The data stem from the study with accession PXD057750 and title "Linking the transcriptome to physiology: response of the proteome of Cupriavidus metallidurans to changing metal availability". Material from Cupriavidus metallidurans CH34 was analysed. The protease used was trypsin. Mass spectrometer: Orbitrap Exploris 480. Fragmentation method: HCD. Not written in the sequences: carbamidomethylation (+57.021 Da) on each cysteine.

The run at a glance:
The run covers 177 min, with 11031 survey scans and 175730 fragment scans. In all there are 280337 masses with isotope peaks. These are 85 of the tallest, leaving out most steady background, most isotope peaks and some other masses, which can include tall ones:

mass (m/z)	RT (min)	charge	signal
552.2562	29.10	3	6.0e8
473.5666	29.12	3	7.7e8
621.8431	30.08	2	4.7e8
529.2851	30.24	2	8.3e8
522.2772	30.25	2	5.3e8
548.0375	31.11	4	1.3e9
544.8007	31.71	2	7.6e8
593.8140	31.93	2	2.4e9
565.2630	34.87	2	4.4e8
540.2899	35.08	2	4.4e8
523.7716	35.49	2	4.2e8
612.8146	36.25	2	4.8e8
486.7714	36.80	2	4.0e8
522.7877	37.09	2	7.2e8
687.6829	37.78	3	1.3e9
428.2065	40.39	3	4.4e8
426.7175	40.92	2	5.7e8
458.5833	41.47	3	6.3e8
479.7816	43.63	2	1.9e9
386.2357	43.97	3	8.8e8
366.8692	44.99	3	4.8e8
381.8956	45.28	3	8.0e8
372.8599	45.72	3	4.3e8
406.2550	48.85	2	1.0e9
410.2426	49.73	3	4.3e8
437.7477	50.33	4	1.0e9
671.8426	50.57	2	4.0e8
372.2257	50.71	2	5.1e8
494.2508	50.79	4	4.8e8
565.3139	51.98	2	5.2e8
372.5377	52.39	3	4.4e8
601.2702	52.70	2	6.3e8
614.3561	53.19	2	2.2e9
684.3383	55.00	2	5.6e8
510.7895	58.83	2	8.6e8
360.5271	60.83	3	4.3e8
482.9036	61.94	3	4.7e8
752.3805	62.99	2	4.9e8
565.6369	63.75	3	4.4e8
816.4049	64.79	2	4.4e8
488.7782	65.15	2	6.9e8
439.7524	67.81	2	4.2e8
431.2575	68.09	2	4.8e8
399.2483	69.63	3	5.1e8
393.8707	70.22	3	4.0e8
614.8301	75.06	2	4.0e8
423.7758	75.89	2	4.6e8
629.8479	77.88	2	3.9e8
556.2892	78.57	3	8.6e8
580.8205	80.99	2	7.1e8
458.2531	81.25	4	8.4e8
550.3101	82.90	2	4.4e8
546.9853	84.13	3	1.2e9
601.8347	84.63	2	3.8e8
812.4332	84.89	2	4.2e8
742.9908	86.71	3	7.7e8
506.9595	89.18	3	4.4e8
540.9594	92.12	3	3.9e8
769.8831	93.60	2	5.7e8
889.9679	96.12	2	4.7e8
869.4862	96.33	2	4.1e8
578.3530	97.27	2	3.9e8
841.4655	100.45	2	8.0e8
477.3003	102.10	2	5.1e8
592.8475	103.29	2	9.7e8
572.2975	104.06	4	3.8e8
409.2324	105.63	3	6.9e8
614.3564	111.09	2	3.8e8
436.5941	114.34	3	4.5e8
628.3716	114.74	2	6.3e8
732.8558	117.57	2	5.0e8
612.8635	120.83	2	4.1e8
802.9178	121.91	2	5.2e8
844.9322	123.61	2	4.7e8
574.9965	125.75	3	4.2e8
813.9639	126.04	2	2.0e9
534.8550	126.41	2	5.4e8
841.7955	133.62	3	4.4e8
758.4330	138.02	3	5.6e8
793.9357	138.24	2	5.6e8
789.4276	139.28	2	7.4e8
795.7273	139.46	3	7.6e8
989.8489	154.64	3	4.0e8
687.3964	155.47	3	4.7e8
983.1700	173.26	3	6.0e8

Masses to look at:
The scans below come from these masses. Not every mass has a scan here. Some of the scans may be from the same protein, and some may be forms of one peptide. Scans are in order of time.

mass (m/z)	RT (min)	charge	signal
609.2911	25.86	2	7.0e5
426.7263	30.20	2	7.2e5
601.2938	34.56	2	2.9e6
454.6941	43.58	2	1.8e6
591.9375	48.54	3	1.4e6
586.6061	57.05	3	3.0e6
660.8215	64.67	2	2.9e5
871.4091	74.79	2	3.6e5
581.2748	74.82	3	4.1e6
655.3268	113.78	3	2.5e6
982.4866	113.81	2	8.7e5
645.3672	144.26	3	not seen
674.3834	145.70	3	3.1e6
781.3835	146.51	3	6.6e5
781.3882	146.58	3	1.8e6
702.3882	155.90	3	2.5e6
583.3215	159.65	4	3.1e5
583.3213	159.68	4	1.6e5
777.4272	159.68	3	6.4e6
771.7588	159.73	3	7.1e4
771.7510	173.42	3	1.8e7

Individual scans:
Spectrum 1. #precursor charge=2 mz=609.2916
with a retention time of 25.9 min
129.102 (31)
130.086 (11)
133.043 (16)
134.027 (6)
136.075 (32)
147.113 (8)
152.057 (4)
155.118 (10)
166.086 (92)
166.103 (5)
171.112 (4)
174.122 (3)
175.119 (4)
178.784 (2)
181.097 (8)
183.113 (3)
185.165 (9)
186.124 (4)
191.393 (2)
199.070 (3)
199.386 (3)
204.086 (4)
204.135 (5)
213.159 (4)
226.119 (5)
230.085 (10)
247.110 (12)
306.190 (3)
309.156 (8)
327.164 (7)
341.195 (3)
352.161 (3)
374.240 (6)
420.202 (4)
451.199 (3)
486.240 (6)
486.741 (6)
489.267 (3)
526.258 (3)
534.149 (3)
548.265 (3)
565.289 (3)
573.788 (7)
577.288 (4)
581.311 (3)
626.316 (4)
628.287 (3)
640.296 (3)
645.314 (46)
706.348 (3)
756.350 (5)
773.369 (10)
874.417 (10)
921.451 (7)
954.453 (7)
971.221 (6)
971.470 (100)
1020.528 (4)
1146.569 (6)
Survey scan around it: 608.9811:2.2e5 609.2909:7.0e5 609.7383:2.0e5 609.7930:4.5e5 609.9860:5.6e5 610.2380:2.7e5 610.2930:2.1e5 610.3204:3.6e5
Ion assignments: y1+ +R at 175.119, y4+ +GMG at 420.202, y5+ +Q at 548.265, y6+ +P at 645.314, y7+ +Q at 773.369, y8+ +T at 874.417, y9+ +P at 971.470, y9++ at 486.240, b2+ +VM(+15.99) at 247.110, y6-NH3+ at 628.287, y7-NH3+ at 756.350, y9-NH3+ at 954.453, b2-CH4SO+ at 183.113, precursor-CH4SO++ at 577.288, internal PTQ-H2O at 309.156, internal PTQ at 327.164, y9++ M+1 at 486.741
Rank 1: VM(+15.99)PTQPQGMGR (very high)

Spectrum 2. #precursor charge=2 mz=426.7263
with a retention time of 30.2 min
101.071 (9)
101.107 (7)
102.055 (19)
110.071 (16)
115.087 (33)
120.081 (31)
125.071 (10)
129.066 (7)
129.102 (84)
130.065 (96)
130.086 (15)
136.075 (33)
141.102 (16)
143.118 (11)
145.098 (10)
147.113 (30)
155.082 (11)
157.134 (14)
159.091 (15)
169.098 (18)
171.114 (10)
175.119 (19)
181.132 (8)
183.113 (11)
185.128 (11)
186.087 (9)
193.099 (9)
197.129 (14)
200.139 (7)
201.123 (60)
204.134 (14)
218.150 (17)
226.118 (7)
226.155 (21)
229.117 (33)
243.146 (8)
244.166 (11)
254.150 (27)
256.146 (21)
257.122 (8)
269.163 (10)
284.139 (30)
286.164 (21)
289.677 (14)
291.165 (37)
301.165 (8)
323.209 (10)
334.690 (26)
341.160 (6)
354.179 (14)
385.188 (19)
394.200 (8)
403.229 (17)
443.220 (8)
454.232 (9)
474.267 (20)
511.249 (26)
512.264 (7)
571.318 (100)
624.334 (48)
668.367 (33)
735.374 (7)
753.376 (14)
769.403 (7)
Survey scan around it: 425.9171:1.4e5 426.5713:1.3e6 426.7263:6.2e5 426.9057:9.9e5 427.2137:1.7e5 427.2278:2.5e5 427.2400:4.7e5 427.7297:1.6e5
Ion assignments: y1+ +K at 147.113, y2+ +G at 204.134, y3+ +S at 291.165, y4+ +Y at 454.232, y5+ +G at 511.249, y6+ +L at 624.334, y7+ +E at 753.376, b2+ +VE at 229.117, y1-H2O+ at 129.102, y1-NH3+ at 130.086, y7-H2O+ at 735.374, a2+ at 201.123, immonium K at 101.107, immonium E at 102.055, immonium Y at 136.075
Rank 1: VELGYSGK (very high)

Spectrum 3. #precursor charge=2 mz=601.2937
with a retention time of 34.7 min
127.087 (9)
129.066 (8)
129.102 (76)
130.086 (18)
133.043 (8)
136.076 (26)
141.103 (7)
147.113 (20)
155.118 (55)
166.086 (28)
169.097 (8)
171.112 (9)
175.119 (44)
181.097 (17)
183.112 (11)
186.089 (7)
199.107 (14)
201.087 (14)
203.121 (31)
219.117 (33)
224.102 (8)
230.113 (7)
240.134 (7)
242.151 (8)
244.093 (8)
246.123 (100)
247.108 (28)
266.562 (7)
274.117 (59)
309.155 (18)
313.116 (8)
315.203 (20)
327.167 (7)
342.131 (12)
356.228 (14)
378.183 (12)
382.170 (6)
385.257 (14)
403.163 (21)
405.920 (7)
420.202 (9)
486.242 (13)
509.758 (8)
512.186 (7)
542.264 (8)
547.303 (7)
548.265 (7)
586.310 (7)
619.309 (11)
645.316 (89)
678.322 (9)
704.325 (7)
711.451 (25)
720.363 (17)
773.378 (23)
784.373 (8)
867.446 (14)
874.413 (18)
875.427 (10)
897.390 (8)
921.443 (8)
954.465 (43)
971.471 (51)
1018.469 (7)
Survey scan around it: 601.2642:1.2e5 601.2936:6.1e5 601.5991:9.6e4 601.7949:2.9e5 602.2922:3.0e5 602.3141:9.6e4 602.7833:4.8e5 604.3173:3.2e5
Relative to scan 1, the neutral mass is about 16.00 Da lighter. The peaks in common include that scan's y1+, y4+, y5+, y6+, y7+, y8+, y9+ and y9++.
Ion assignments: y1+ +R at 175.119, y4+ +GMG at 420.202, y5+ +Q at 548.265, y6+ +P at 645.316, y7+ +Q at 773.378, y8+ +T at 874.413, y9+ +P at 971.471, y9++ at 486.242, y9-NH3+ at 954.465, a2+ at 203.121, internal PTQ-H2O at 309.155, internal PTQ at 327.167
Rank 1: VMPTQPQGMGR (very high)

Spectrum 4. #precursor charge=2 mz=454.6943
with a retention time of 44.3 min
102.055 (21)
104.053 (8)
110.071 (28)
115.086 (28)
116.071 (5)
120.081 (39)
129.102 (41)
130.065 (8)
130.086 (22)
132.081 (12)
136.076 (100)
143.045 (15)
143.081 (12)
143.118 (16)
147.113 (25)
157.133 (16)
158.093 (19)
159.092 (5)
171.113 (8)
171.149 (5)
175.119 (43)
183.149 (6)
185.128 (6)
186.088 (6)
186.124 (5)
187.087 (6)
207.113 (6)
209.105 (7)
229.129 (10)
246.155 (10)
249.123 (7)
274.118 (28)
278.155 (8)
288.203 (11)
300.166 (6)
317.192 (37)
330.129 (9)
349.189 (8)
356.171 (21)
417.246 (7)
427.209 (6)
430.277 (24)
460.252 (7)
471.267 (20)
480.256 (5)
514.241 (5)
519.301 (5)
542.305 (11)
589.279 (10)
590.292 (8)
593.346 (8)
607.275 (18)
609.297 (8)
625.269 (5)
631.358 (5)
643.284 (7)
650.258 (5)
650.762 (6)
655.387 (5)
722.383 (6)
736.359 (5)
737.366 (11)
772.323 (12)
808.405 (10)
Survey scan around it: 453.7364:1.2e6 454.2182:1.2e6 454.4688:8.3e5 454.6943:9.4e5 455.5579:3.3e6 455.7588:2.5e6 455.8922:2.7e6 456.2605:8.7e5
Ion assignments: y1+ +K at 147.113, y2+ +M at 278.155, y3+ +A at 349.189, y5+ +EE at 607.275, y1-H2O+ at 129.102, y1-NH3+ at 130.086, a2+ at 274.118, immonium E at 102.055, immonium M at 104.053, immonium W at 159.092
Rank 1: DWEEAMK (high)
Probably co-isolated: AFHASEEYLAAR [z=3] - y1+ at 175.119, y2+ at 246.155, y3+ at 317.192, b3+ at 356.171, b4+ at 427.209, y4+ at 430.277, b5+ at 514.241, b6+ at 643.284, y6+ at 722.383, b7+ at 772.323

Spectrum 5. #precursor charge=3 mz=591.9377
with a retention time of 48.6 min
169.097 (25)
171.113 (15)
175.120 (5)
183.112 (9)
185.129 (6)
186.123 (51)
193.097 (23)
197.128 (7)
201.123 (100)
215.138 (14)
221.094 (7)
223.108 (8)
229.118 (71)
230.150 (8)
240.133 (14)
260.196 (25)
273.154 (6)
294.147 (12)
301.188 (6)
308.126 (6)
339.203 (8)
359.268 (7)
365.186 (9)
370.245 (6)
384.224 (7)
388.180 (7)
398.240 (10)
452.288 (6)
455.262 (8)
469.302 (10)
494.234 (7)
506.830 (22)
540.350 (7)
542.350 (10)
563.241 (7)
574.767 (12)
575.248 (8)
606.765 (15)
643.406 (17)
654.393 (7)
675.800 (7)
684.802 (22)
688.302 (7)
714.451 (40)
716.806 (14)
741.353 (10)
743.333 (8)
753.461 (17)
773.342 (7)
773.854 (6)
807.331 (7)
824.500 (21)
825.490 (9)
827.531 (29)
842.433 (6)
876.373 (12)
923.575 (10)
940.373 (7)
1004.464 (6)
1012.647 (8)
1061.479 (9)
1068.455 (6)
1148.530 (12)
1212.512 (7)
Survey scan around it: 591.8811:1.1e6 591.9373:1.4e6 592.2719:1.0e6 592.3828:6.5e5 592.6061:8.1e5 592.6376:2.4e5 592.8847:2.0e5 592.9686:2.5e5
Compared with scan 2, this peptide measures about 921.35 Da heavier. The peaks in common include scan 2's b2+. Moved by the same mass: scan 2's y1+ to 1068.455 (y8+ here), y3+ to 1212.512 (y10+ here).
Ion assignments: y2+ +M(+15.99)K at 294.147, y3+ +A at 365.186, y4+ +E at 494.234, y7+ +DW(+15.99)E at 940.373, y8+ +K at 1068.455, y9++ +G at 563.241, y10+ +S at 1212.512, y10++ at 606.765, y11++ +Y at 688.302, y12++ +G at 716.806, y13++ +L at 773.342, b2+ +VE at 229.118, y2-CH4SO+ at 230.150, y3-CH4SO+ at 301.188, y6-H2O+ at 807.331, y7-CH4SO+ at 876.373, y8-CH4SO+ at 1004.464, y10-CH4SO++ at 574.767, y12-CH4SO++ at 684.802, y13-CH4SO++ at 741.353, a2+ at 201.123, internal SGK at 273.154, internal GYS at 308.126, internal SGKD at 388.180, internal KDW(+15.99)E at 575.248
Rank 1: VELGYSGKDW(+15.99)EEAM(+15.99)K (moderate)

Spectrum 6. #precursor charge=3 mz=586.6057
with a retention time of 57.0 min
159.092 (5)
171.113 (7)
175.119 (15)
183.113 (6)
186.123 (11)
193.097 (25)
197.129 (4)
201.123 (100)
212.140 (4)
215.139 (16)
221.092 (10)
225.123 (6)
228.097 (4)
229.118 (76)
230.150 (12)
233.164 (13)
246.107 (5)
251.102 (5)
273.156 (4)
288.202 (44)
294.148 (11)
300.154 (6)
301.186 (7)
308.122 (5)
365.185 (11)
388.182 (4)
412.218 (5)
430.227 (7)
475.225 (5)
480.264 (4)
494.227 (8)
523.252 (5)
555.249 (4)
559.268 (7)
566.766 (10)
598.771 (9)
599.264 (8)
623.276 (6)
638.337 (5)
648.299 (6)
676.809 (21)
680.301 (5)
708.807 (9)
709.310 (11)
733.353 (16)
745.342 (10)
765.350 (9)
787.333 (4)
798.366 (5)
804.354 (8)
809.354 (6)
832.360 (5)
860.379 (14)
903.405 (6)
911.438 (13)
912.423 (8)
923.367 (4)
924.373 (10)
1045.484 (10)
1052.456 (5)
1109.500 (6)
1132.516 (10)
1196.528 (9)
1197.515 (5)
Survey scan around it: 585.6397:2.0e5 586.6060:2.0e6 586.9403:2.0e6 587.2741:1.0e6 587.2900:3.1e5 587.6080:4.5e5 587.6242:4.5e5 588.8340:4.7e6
Compared with scan 2, the neutral mass is about 905.36 Da heavier. Shared peaks include that scan's b2+. Shifted by that mass: that scan's y1+ to 1052.456 (y8+ here), y2+ to 1109.500 (y9+ here), y3+ to 1196.528 (y10+ here).
Ion assignments: y2+ +M(+15.99)K at 294.148, y3+ +A at 365.185, y4+ +E at 494.227, y5+ +E at 623.276, y6+ +W at 809.354, y7+ +D at 924.373, y8+ +K at 1052.456, y9+ +G at 1109.500, y9++ at 555.249, y10+ +S at 1196.528, y10++ at 598.771, y11++ +Y at 680.301, y12++ +G at 708.807, y13++ +L at 765.350, b2+ +VE at 229.118, y2-CH4SO+ at 230.150, y3-CH4SO+ at 301.186, y4-CH4SO+ at 430.227, y7-CH4SO+ at 860.379, y9-CH4SO++ at 523.252, y10-CH4SO++ at 566.766, y11-CH4SO++ at 648.299, y12-CH4SO++ at 676.809, y13-CH4SO++ at 733.353, b10-H2O++ at 559.268, a2+ at 201.123, internal LG at 171.113, internal GK at 186.123, internal GY-CO at 193.097, internal GY at 221.092, internal YS at 251.102, internal SGK at 273.156, internal ELG at 300.154, internal GYS at 308.122, internal SGKD at 388.182, immonium W at 159.092, y12++ M+1 at 709.310
Rank 1: VELGYSGKDWEEAM(+15.99)K (very high)

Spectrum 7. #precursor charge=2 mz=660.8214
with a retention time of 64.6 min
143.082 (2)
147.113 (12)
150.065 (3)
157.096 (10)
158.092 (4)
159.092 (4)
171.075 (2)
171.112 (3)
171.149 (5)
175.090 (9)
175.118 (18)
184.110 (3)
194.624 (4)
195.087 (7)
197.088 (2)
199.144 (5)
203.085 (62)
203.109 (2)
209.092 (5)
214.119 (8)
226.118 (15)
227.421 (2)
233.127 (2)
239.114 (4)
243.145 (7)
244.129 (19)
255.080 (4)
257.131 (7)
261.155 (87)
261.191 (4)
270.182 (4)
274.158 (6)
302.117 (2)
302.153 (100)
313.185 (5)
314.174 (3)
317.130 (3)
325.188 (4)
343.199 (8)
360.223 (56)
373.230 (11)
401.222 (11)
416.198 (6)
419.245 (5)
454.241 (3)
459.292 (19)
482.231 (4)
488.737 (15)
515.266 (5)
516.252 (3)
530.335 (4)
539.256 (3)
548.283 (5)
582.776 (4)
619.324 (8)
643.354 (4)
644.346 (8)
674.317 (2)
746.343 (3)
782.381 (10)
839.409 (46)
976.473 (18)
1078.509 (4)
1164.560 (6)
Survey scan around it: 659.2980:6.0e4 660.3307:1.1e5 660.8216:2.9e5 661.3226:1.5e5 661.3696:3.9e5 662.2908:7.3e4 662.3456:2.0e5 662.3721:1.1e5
Ion assignments: y1+ +R at 175.118, y3+ +ML at 419.245, y4+ +E at 548.283, y5+ +A at 619.324, y6+ +Y at 782.381, y7+ +G at 839.409, y8+ +H at 976.473, y8++ at 488.737, y10+ +ST at 1164.560, y10++ at 582.776, b2+ +GV at 157.096, b3+ +S at 244.129, b5+ +TH at 482.231, b6+ +G at 539.256, y1-NH3+ at 158.092, b3-H2O+ at 226.118, a5+ at 454.241
Rank 1: GVSTHGYAEMLR (very high)

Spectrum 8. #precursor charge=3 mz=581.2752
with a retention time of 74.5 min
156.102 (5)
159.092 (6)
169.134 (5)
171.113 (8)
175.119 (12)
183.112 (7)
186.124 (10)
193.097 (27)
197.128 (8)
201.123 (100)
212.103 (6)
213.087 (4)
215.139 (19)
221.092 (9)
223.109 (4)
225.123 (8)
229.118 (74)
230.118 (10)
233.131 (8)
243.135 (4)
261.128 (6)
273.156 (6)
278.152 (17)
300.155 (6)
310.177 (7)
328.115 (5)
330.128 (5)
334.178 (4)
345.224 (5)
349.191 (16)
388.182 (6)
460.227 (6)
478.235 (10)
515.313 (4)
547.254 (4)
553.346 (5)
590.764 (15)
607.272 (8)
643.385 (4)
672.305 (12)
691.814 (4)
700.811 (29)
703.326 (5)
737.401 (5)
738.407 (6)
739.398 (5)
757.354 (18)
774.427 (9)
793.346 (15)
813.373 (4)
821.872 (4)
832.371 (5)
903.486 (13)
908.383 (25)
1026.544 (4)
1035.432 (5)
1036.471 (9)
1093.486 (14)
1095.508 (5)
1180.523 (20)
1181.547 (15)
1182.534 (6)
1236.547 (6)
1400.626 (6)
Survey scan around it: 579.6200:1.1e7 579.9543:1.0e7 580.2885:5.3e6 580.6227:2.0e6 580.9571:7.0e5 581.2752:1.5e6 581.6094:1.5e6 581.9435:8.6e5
Against scan 6, the neutral mass is about 15.99 Da lighter. Recurring here: scan 6's b2+. Moved by the same mass: that scan's y2+ to 278.152, y3+ to 349.191, y4+ to 478.235, y5+ to 607.272, y6+ to 793.346.
Ion assignments: y2+ +MK at 278.152, y3+ +A at 349.191, y4+ +E at 478.235, y5+ +E at 607.272, y6+ +W at 793.346, y7+ +D at 908.383, y8+ +K at 1036.471, y9+ +G at 1093.486, y9++ at 547.254, y10+ +S at 1180.523, y10++ at 590.764, y11++ +Y at 672.305, y12+ +G at 1400.626, y12++ at 700.811, y13++ +L at 757.354, y14++ +E at 821.872, b2+ +VE at 229.118, y2-NH3+ at 261.128, y4-H2O+ at 460.227, y6-H2O++ at 388.182, y12-H2O++ at 691.814, y14-NH3++ at 813.373, a2+ at 201.123, internal LG at 171.113, internal GK at 186.124, internal GY-CO at 193.097, internal EL-CO at 215.139, internal GY at 221.092, internal EL-H2O at 225.123, internal EL at 243.135, internal SGK at 273.156, internal ELG at 300.155, internal EEA at 330.128, internal LGY at 334.178, immonium W at 159.092
Rank 1: VELGYSGKDWEEAMK (very high)

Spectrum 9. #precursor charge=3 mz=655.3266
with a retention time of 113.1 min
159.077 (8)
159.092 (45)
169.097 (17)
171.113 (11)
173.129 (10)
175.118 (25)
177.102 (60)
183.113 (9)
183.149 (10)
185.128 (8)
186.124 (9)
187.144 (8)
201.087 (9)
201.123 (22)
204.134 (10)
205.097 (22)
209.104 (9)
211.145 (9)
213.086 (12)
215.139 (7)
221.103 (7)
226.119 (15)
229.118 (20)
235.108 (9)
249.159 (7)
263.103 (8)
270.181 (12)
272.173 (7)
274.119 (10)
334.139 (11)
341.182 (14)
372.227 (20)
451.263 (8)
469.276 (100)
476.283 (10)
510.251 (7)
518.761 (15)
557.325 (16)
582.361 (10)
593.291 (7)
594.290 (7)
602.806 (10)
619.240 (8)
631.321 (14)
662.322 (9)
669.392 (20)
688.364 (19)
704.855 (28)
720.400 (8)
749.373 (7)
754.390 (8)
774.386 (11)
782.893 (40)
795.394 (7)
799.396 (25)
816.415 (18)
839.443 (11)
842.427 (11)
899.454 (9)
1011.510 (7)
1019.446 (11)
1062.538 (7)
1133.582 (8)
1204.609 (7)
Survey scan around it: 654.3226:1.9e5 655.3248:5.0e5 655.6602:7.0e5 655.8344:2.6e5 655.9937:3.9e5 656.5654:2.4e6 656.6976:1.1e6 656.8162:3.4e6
Ion assignments: y2+ +GK at 204.134, y4+ +PA at 372.227, y5+ +P at 469.276, y6+ +L at 582.361, y7+ +S at 669.392, b2+ +ID at 229.118, y2-H2O+ at 186.124, y12-NH3++ at 631.321, a2+ at 201.123, internal PAG at 226.119, internal FDA at 334.139
Rank 1: IDTPDGSFDAYLSLPPAGK (high)

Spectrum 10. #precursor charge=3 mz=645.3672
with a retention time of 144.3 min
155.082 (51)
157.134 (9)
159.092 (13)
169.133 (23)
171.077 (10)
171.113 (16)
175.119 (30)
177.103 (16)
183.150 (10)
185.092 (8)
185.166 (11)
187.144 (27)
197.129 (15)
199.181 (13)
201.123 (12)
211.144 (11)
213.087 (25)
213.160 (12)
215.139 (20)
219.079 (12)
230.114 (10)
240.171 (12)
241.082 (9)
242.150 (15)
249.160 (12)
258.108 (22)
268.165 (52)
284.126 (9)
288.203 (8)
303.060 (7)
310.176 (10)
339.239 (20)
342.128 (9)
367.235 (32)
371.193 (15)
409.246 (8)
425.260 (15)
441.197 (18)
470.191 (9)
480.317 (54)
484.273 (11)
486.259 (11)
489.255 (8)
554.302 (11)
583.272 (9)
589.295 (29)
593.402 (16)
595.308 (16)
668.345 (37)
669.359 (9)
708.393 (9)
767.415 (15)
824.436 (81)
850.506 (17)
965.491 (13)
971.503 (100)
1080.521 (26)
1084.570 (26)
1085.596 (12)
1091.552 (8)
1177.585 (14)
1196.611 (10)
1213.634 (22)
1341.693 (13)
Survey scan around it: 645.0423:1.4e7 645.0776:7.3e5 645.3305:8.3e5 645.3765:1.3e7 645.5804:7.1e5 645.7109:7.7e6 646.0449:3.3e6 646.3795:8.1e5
Ion assignments: y1+ +R at 175.119, y2+ +I at 288.203, y3+ +H at 425.260, y4+ +E at 554.302, y5+ +N at 668.345, y6+ +V at 767.415, y7+ +G at 824.436, y8+ +F at 971.503, y8++ at 486.259, y10+ +EI at 1213.634, y11+ +Q at 1341.693, b2+ +PG at 155.082, b3+ +I at 268.165, b4+ +V at 367.235, b5+ +L at 480.317, b6+ +I at 593.402, b8+ +QE at 850.506, y10-NH3+ at 1196.611, a3+ at 240.171, a4+ at 339.239, internal GI at 171.113, internal IV-CO at 185.166, internal IV at 213.160, internal QE-CO at 230.114, internal IQ at 242.150, internal QE at 258.108, internal IQE at 371.193, internal LIQE at 484.273
Rank 1: PGIVLIQEIFGVNEHIR (very high)

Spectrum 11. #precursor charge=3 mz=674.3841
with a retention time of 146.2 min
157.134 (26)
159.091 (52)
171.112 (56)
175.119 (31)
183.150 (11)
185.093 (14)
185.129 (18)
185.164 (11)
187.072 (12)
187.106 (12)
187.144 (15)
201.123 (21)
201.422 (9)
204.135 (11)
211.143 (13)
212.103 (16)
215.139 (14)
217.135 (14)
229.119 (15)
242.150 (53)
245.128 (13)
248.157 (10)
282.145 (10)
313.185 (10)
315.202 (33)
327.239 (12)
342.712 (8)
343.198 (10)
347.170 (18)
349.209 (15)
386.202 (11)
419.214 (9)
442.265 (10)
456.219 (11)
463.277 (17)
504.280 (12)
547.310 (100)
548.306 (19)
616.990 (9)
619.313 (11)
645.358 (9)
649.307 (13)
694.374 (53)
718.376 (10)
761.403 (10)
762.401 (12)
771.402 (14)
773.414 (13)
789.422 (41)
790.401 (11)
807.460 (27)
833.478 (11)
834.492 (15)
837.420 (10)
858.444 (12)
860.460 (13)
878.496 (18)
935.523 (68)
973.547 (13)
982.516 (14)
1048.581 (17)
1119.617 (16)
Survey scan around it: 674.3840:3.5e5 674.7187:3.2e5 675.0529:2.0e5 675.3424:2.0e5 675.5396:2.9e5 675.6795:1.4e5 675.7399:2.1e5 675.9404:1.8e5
Ion assignments: y2+ +TK at 248.157, y3+ +T at 349.209, y5+ +PT at 547.310, y6+ +F at 694.374, y7+ +I at 807.460, y8+ +A at 878.496, y9+ +G at 935.523, b2+ +VA at 171.112, b3+ +A at 242.150, b5+ +IS at 442.265, b8+ +PSY at 789.422, b10+ +LA at 973.547, b8-H2O+ at 771.402, internal AI-CO at 157.134, internal SP at 185.093, internal AI at 185.129, internal IS at 201.123, internal FP-CO at 217.135, internal FP at 245.128, internal ALGA at 313.185, internal AAIS at 343.198, internal PSYLAL at 645.358
Rank 1: VAAISPSYLALGAIFPTTTK (very high)

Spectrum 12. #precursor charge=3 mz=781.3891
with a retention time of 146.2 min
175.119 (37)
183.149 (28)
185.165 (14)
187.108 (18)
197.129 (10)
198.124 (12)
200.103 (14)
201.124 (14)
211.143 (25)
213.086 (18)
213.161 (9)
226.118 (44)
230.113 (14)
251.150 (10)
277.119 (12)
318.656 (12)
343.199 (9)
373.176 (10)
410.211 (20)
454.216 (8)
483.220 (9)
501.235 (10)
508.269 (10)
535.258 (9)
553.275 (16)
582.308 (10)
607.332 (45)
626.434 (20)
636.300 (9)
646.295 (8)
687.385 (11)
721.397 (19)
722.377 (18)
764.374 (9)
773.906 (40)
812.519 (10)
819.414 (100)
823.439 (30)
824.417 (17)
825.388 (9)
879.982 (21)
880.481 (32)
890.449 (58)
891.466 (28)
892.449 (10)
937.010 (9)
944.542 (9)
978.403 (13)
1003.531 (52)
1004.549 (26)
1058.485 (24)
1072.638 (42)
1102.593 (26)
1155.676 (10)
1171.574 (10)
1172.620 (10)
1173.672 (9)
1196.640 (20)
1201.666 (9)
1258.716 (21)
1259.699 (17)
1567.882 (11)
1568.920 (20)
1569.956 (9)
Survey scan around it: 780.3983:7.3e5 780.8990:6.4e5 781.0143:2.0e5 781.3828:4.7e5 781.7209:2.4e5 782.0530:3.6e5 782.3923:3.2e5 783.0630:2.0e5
Ion assignments: y1+ +R at 175.119, y3+ +FW at 508.269, y4+ +V at 607.332, y6+ +PD at 819.414, y6++ at 410.211, y7+ +A at 890.449, y8+ +L at 1003.531, y9+ +V at 1102.593, y10+ +V at 1201.666, b2+ +SV at 187.108, b4+ +AD at 373.176, b5+ +Q at 501.235, b10+ at 978.403, b5-H2O+ at 483.220, b6-H2O+ at 646.295, precursor++ at 1171.574
Rank 1: SVADQYAADGYVVLAPDVFWR (very high)

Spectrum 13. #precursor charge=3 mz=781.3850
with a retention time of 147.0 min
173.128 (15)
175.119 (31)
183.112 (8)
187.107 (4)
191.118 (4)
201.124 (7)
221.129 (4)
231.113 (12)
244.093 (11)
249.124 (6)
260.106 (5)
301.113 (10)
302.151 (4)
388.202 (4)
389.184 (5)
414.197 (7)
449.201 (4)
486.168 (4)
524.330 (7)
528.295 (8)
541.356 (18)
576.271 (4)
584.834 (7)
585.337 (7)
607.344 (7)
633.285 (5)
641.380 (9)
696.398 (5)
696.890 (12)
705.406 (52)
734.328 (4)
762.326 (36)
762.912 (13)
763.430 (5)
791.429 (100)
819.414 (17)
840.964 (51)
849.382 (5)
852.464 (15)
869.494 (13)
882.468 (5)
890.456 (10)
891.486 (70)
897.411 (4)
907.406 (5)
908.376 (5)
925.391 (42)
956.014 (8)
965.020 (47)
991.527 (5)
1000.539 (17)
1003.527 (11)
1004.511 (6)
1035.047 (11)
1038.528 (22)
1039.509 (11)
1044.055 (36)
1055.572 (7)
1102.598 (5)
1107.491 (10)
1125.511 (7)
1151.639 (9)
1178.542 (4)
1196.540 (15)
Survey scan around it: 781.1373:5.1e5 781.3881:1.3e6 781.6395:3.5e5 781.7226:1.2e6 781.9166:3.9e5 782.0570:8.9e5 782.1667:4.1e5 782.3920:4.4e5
Same precursor as scan 12. Shared peaks include that scan's b2+, y1+, y4+, y6+, y7+, y8+ and y9+.
Ion assignments: y1+ +R at 175.119, y4+ +VFW at 607.344, y6+ +PD at 819.414, y7+ +A at 890.456, y8+ +L at 1003.527, y9+ +V at 1102.598, b2+ +SV at 187.107
Rank 1: SVADQYAADGYVVLAPDVFWR (high)
Probably co-isolated: KMQMGGEYLSAFTVGDQLLWGAAEPLRR [z=4] - b3+ at 388.202, y4+ at 541.356, b6+ at 633.285, b7+ at 762.326, y8+ at 869.494, b8+ at 925.391, y9+ at 1055.572, b10+ at 1125.511, b11+ at 1196.540

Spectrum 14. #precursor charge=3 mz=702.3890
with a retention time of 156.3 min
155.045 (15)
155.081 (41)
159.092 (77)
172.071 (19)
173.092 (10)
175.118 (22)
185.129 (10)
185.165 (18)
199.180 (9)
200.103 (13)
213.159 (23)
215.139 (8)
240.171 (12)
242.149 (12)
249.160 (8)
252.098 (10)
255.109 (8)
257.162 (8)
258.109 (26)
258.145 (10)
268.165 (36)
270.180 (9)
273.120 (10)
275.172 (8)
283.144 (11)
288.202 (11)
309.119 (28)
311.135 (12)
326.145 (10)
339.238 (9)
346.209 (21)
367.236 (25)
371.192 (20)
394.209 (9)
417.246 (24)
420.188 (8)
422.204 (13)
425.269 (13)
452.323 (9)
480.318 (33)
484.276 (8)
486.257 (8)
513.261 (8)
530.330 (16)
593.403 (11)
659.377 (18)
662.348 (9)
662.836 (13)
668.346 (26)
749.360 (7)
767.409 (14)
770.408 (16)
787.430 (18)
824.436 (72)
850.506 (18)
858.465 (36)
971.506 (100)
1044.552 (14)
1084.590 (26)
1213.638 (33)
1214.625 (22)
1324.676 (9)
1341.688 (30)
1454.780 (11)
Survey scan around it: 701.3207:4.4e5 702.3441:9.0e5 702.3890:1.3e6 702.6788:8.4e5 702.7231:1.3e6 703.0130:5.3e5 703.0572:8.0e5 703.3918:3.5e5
Relative to scan 10, this peptide measures about 171.07 Da heavier. Recurring here: that scan's y2+, y5+, y6+, y7+, y8+, y8++, y10+ and y11+. Shifted by that mass: that scan's b2+ to 326.145 (b4+ here).
Ion assignments: y1+ +R at 175.118, y2+ +I at 288.202, y5+ +NEH at 668.346, y6+ +V at 767.409, y7+ +G at 824.436, y8+ +F at 971.506, y8++ at 486.257, y9+ +I at 1084.590, y10+ +E at 1213.638, y11+ +Q at 1341.688, y12+ +I at 1454.780, b2+ +GN at 172.071, b4+ +PG at 326.145, y11-H2O++ at 662.348, y11-NH3++ at 662.836, b2-NH3+ at 155.045, b3-NH3+ at 252.098, b4-NH3+ at 309.119, b5-NH3+ at 422.204, internal PG at 155.081, internal IV-CO at 185.165, internal IV at 213.159, internal IQ at 242.149, internal QE at 258.109, internal PGI at 268.165, internal GIV at 270.180, internal PGIV at 367.236, internal IQE at 371.192, internal IFGV at 417.246, internal PGIVL at 480.318, internal LIQE at 484.276, internal PGIVLI at 593.403
Rank 1: GNPGIVLIQEIFGVNEHIR (very high)

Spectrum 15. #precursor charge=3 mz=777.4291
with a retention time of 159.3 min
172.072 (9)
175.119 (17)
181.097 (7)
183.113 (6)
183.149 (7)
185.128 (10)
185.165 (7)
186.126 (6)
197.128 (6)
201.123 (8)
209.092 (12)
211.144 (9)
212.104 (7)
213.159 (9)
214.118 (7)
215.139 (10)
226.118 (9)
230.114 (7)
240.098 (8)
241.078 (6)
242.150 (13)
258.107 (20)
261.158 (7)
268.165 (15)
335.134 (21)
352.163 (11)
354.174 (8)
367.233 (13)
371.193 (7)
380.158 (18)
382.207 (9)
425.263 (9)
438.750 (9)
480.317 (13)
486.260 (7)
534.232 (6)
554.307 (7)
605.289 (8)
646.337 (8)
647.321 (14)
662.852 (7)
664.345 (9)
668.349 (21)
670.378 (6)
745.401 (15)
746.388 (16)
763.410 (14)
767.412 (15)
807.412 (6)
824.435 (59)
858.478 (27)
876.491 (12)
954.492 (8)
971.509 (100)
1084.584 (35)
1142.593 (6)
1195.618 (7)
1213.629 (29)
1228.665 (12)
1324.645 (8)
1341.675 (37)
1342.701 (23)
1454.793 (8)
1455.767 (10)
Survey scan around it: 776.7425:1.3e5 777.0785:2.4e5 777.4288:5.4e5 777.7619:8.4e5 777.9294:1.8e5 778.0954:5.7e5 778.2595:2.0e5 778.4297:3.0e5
Against scan 14, this peptide measures about 225.12 Da heavier. The peaks in common include that scan's y6+, y7+, y8+, y8++, y9+, y10+, y11+ and y12+.
Ion assignments: y1+ +R at 175.119, y3+ +HI at 425.263, y4+ +E at 554.307, y5+ +N at 668.349, y6+ +V at 767.412, y7+ +G at 824.435, y8+ +F at 971.509, y8++ at 486.260, y9+ +I at 1084.584, y10+ +E at 1213.629, y11+ +Q at 1341.675, y12+ +I at 1454.793, b2+ +QP at 226.118, b7+ at 664.345, b8+ +V at 763.410, b9+ +L at 876.491, y7-NH3+ at 807.412, y8-NH3+ at 954.492, y10-H2O+ at 1195.618, y11-NH3+ at 1324.645, b2-NH3+ at 209.092, b4-NH3+ at 380.158, b6-NH3+ at 534.232, b7-H2O+ at 646.337, b7-NH3+ at 647.321, b8-H2O+ at 745.401, b8-NH3+ at 746.388, b9-H2O+ at 858.478, b12-H2O+ at 1228.665, internal GN at 172.072, internal IV-CO at 185.165, internal VN-CO at 186.126, internal NP at 212.104, internal IV at 213.159, internal VN at 214.118, internal QE-CO at 230.114, internal QE-H2O at 240.098, internal IQ at 242.150, internal QE at 258.107, internal IF at 261.158, internal PGI at 268.165, internal PGIV at 367.233, internal IQE at 371.193, internal NPGI at 382.207, internal PGIVL at 480.317
Rank 1: QPGNPGIVLIQEIFGVNEHIR (very high)

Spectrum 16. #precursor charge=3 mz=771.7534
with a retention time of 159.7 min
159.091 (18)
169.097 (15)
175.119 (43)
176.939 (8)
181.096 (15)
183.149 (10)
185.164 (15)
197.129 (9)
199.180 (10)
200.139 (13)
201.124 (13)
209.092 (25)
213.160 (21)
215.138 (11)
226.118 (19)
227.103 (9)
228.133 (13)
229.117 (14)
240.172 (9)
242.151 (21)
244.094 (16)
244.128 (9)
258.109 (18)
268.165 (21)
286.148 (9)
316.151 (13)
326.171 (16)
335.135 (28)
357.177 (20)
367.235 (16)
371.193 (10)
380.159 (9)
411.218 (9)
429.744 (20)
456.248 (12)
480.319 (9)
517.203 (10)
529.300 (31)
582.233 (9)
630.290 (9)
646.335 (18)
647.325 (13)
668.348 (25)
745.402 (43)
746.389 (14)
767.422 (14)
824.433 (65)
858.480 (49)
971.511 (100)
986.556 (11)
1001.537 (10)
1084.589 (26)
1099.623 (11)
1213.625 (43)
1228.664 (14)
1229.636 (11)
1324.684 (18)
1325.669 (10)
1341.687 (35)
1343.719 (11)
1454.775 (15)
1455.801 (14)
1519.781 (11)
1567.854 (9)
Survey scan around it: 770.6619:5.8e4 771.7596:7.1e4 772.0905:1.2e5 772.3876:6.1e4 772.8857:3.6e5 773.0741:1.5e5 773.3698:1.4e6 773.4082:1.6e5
Against scan 15, this peptide measures about 17.03 Da lighter. The peaks in common include that scan's y5+, y6+, y7+, y8+, y9+, y10+, y11+ and y12+. Moved by the same mass: scan 15's b2+ to 209.092, b7+ to 647.325, b8+ to 746.389.
Ion assignments: y1+ +R at 175.119, y5+ at 668.348, y6+ +V at 767.422, y7+ +G at 824.433, y8+ +F at 971.511, y9+ +I at 1084.589, y10+ +E at 1213.625, y11+ +Q at 1341.687, y12+ +I at 1454.775, y13+ +L at 1567.854, b2+ +(-17.03)-QP at 209.092, b4+ +GN at 380.159, b7+ +PGI at 647.325, b8+ +V at 746.389, b12+ at 1229.636, y11-NH3+ at 1324.684, b6-NH3+ at 517.203, b7-NH3+ at 630.290, a2+ at 181.096, internal IV-CO at 185.164, internal IV at 213.160, internal IQ at 242.151, internal NE at 244.094, internal QE at 258.109, internal PGI at 268.165, internal PGIV at 367.235, internal IQE at 371.193, internal PGIVL at 480.319
Rank 1: (-17.03)-QPGNPGIVLIQEIFGVNEHIR (very high)

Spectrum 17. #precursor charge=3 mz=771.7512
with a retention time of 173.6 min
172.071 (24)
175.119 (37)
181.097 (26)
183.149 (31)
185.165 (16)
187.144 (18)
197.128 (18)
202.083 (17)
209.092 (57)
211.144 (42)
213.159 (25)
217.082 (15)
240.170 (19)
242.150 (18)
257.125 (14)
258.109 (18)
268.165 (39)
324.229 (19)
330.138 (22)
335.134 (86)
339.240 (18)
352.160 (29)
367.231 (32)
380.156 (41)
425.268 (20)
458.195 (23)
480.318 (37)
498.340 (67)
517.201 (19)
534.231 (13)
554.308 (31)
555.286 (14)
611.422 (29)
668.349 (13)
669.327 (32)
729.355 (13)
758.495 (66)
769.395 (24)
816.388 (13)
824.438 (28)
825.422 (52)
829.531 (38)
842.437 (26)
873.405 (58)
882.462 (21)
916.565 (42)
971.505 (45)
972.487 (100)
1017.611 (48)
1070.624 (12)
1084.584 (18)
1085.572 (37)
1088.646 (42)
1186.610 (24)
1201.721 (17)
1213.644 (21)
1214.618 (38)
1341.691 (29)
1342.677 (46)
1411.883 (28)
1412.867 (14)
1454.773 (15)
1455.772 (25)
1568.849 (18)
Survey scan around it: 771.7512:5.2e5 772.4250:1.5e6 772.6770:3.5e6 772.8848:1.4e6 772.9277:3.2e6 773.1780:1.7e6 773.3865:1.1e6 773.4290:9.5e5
The same precursor as scan 16, but 14 min later. The peaks in common include scan 16's y1+, y5+, y7+, y8+, y9+, y10+, y11+ and y12+.
Ion assignments: y1+ +R at 175.119, y3+ +HI at 425.268, y4+ +E at 554.308, y5+ +N at 668.349, y7+ +GV at 824.438, y8+ +F at 971.505, y9+ +I at 1084.584, y10+ +E at 1213.644, y11+ +Q at 1341.691, y12+ +I at 1454.773, b2+ +(-17.03)-QP at 209.092, b4+ +GN at 380.156, b6+ +PG at 534.231, b6-NH3+ at 517.201, b8-NH3+ at 729.355, b9-NH3+ at 842.437, a2+ at 181.097, a4+ at 352.160, internal PGI at 268.165, internal PGIV at 367.231, internal PGIVL at 480.318, y12+ M+1 at 1455.772
Rank 1: (-17.03)-QPGNPGIVLIQEIFGVNEHIR (very high)
Probably co-isolated: SNQQPTIIYTLTDEAPLLATSAFLPIIR [z=4] - b2+ at 202.083, b3+ at 330.138, y4+ at 498.340, y5+ at 611.422, y6+ at 758.495, y7+ at 829.531, b8+ at 882.462, y8+ at 916.565, y9+ at 1017.611, y10+ at 1088.646

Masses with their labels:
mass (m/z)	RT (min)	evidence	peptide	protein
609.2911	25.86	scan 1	VM(+15.99)PTQPQGMGR	thiE
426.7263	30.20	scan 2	VELGYSGK	Carboxymethylenebutenolidase (Dienelactone) hydrolase (DLH) (Q1LH59)
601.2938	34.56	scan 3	VMPTQPQGMGR	thiE
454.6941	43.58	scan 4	DWEEAMK	Carboxymethylenebutenolidase (Dienelactone) hydrolase (DLH) (Q1LH59)
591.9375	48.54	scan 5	VELGYSGKDW(+15.99)EEAM(+15.99)K (uncertain)	Carboxymethylenebutenolidase (Dienelactone) hydrolase (DLH) (Q1LH59), if the peptide is right
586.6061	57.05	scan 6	VELGYSGKDWEEAM(+15.99)K	Carboxymethylenebutenolidase (Dienelactone) hydrolase (DLH) (Q1LH59)
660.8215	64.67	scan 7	GVSTHGYAEMLR	thiE
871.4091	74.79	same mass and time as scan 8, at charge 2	VELGYSGKDWEEAMK	Carboxymethylenebutenolidase (Dienelactone) hydrolase (DLH) (Q1LH59)
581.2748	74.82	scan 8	VELGYSGKDWEEAMK	Carboxymethylenebutenolidase (Dienelactone) hydrolase (DLH) (Q1LH59)
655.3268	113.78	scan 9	IDTPDGSFDAYLSLPPAGK	Carboxymethylenebutenolidase (Dienelactone) hydrolase (DLH) (Q1LH59)
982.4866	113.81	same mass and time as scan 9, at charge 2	IDTPDGSFDAYLSLPPAGK	Carboxymethylenebutenolidase (Dienelactone) hydrolase (DLH) (Q1LH59)
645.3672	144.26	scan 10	PGIVLIQEIFGVNEHIR	Carboxymethylenebutenolidase (Dienelactone) hydrolase (DLH) (Q1LH59)
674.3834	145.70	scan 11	VAAISPSYLALGAIFPTTTK	thiE
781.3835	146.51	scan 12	SVADQYAADGYVVLAPDVFWR	Carboxymethylenebutenolidase (Dienelactone) hydrolase (DLH) (Q1LH59)
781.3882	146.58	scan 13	SVADQYAADGYVVLAPDVFWR	Carboxymethylenebutenolidase (Dienelactone) hydrolase (DLH) (Q1LH59)
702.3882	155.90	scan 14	GNPGIVLIQEIFGVNEHIR	Carboxymethylenebutenolidase (Dienelactone) hydrolase (DLH) (Q1LH59)
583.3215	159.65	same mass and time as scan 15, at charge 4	QPGNPGIVLIQEIFGVNEHIR	Carboxymethylenebutenolidase (Dienelactone) hydrolase (DLH) (Q1LH59)
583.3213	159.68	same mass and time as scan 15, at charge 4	QPGNPGIVLIQEIFGVNEHIR	Carboxymethylenebutenolidase (Dienelactone) hydrolase (DLH) (Q1LH59)
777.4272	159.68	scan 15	QPGNPGIVLIQEIFGVNEHIR	Carboxymethylenebutenolidase (Dienelactone) hydrolase (DLH) (Q1LH59)
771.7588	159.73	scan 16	(-17.03)-QPGNPGIVLIQEIFGVNEHIR	Carboxymethylenebutenolidase (Dienelactone) hydrolase (DLH) (Q1LH59)
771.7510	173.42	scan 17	(-17.03)-QPGNPGIVLIQEIFGVNEHIR	Carboxymethylenebutenolidase (Dienelactone) hydrolase (DLH) (Q1LH59)

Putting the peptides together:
- Scans 1, 3, 7 and 11: 3 peptides of Thiamine monophosphate synthase (thiE, Q1LS24). These scans cover residues 273-315 of its 376 residues.
- Scans 2, 4, 6, 8, 9, 10, 12, 13, 14, 15, 16 and 17: 8 peptides of Carboxymethylenebutenolidase (Dienelactone) hydrolase (DLH) (Rmet_3645, Q1LH59). These scans cover residues 10-70 and 75-89 of its 236 residues. Scan 5 may belong here too.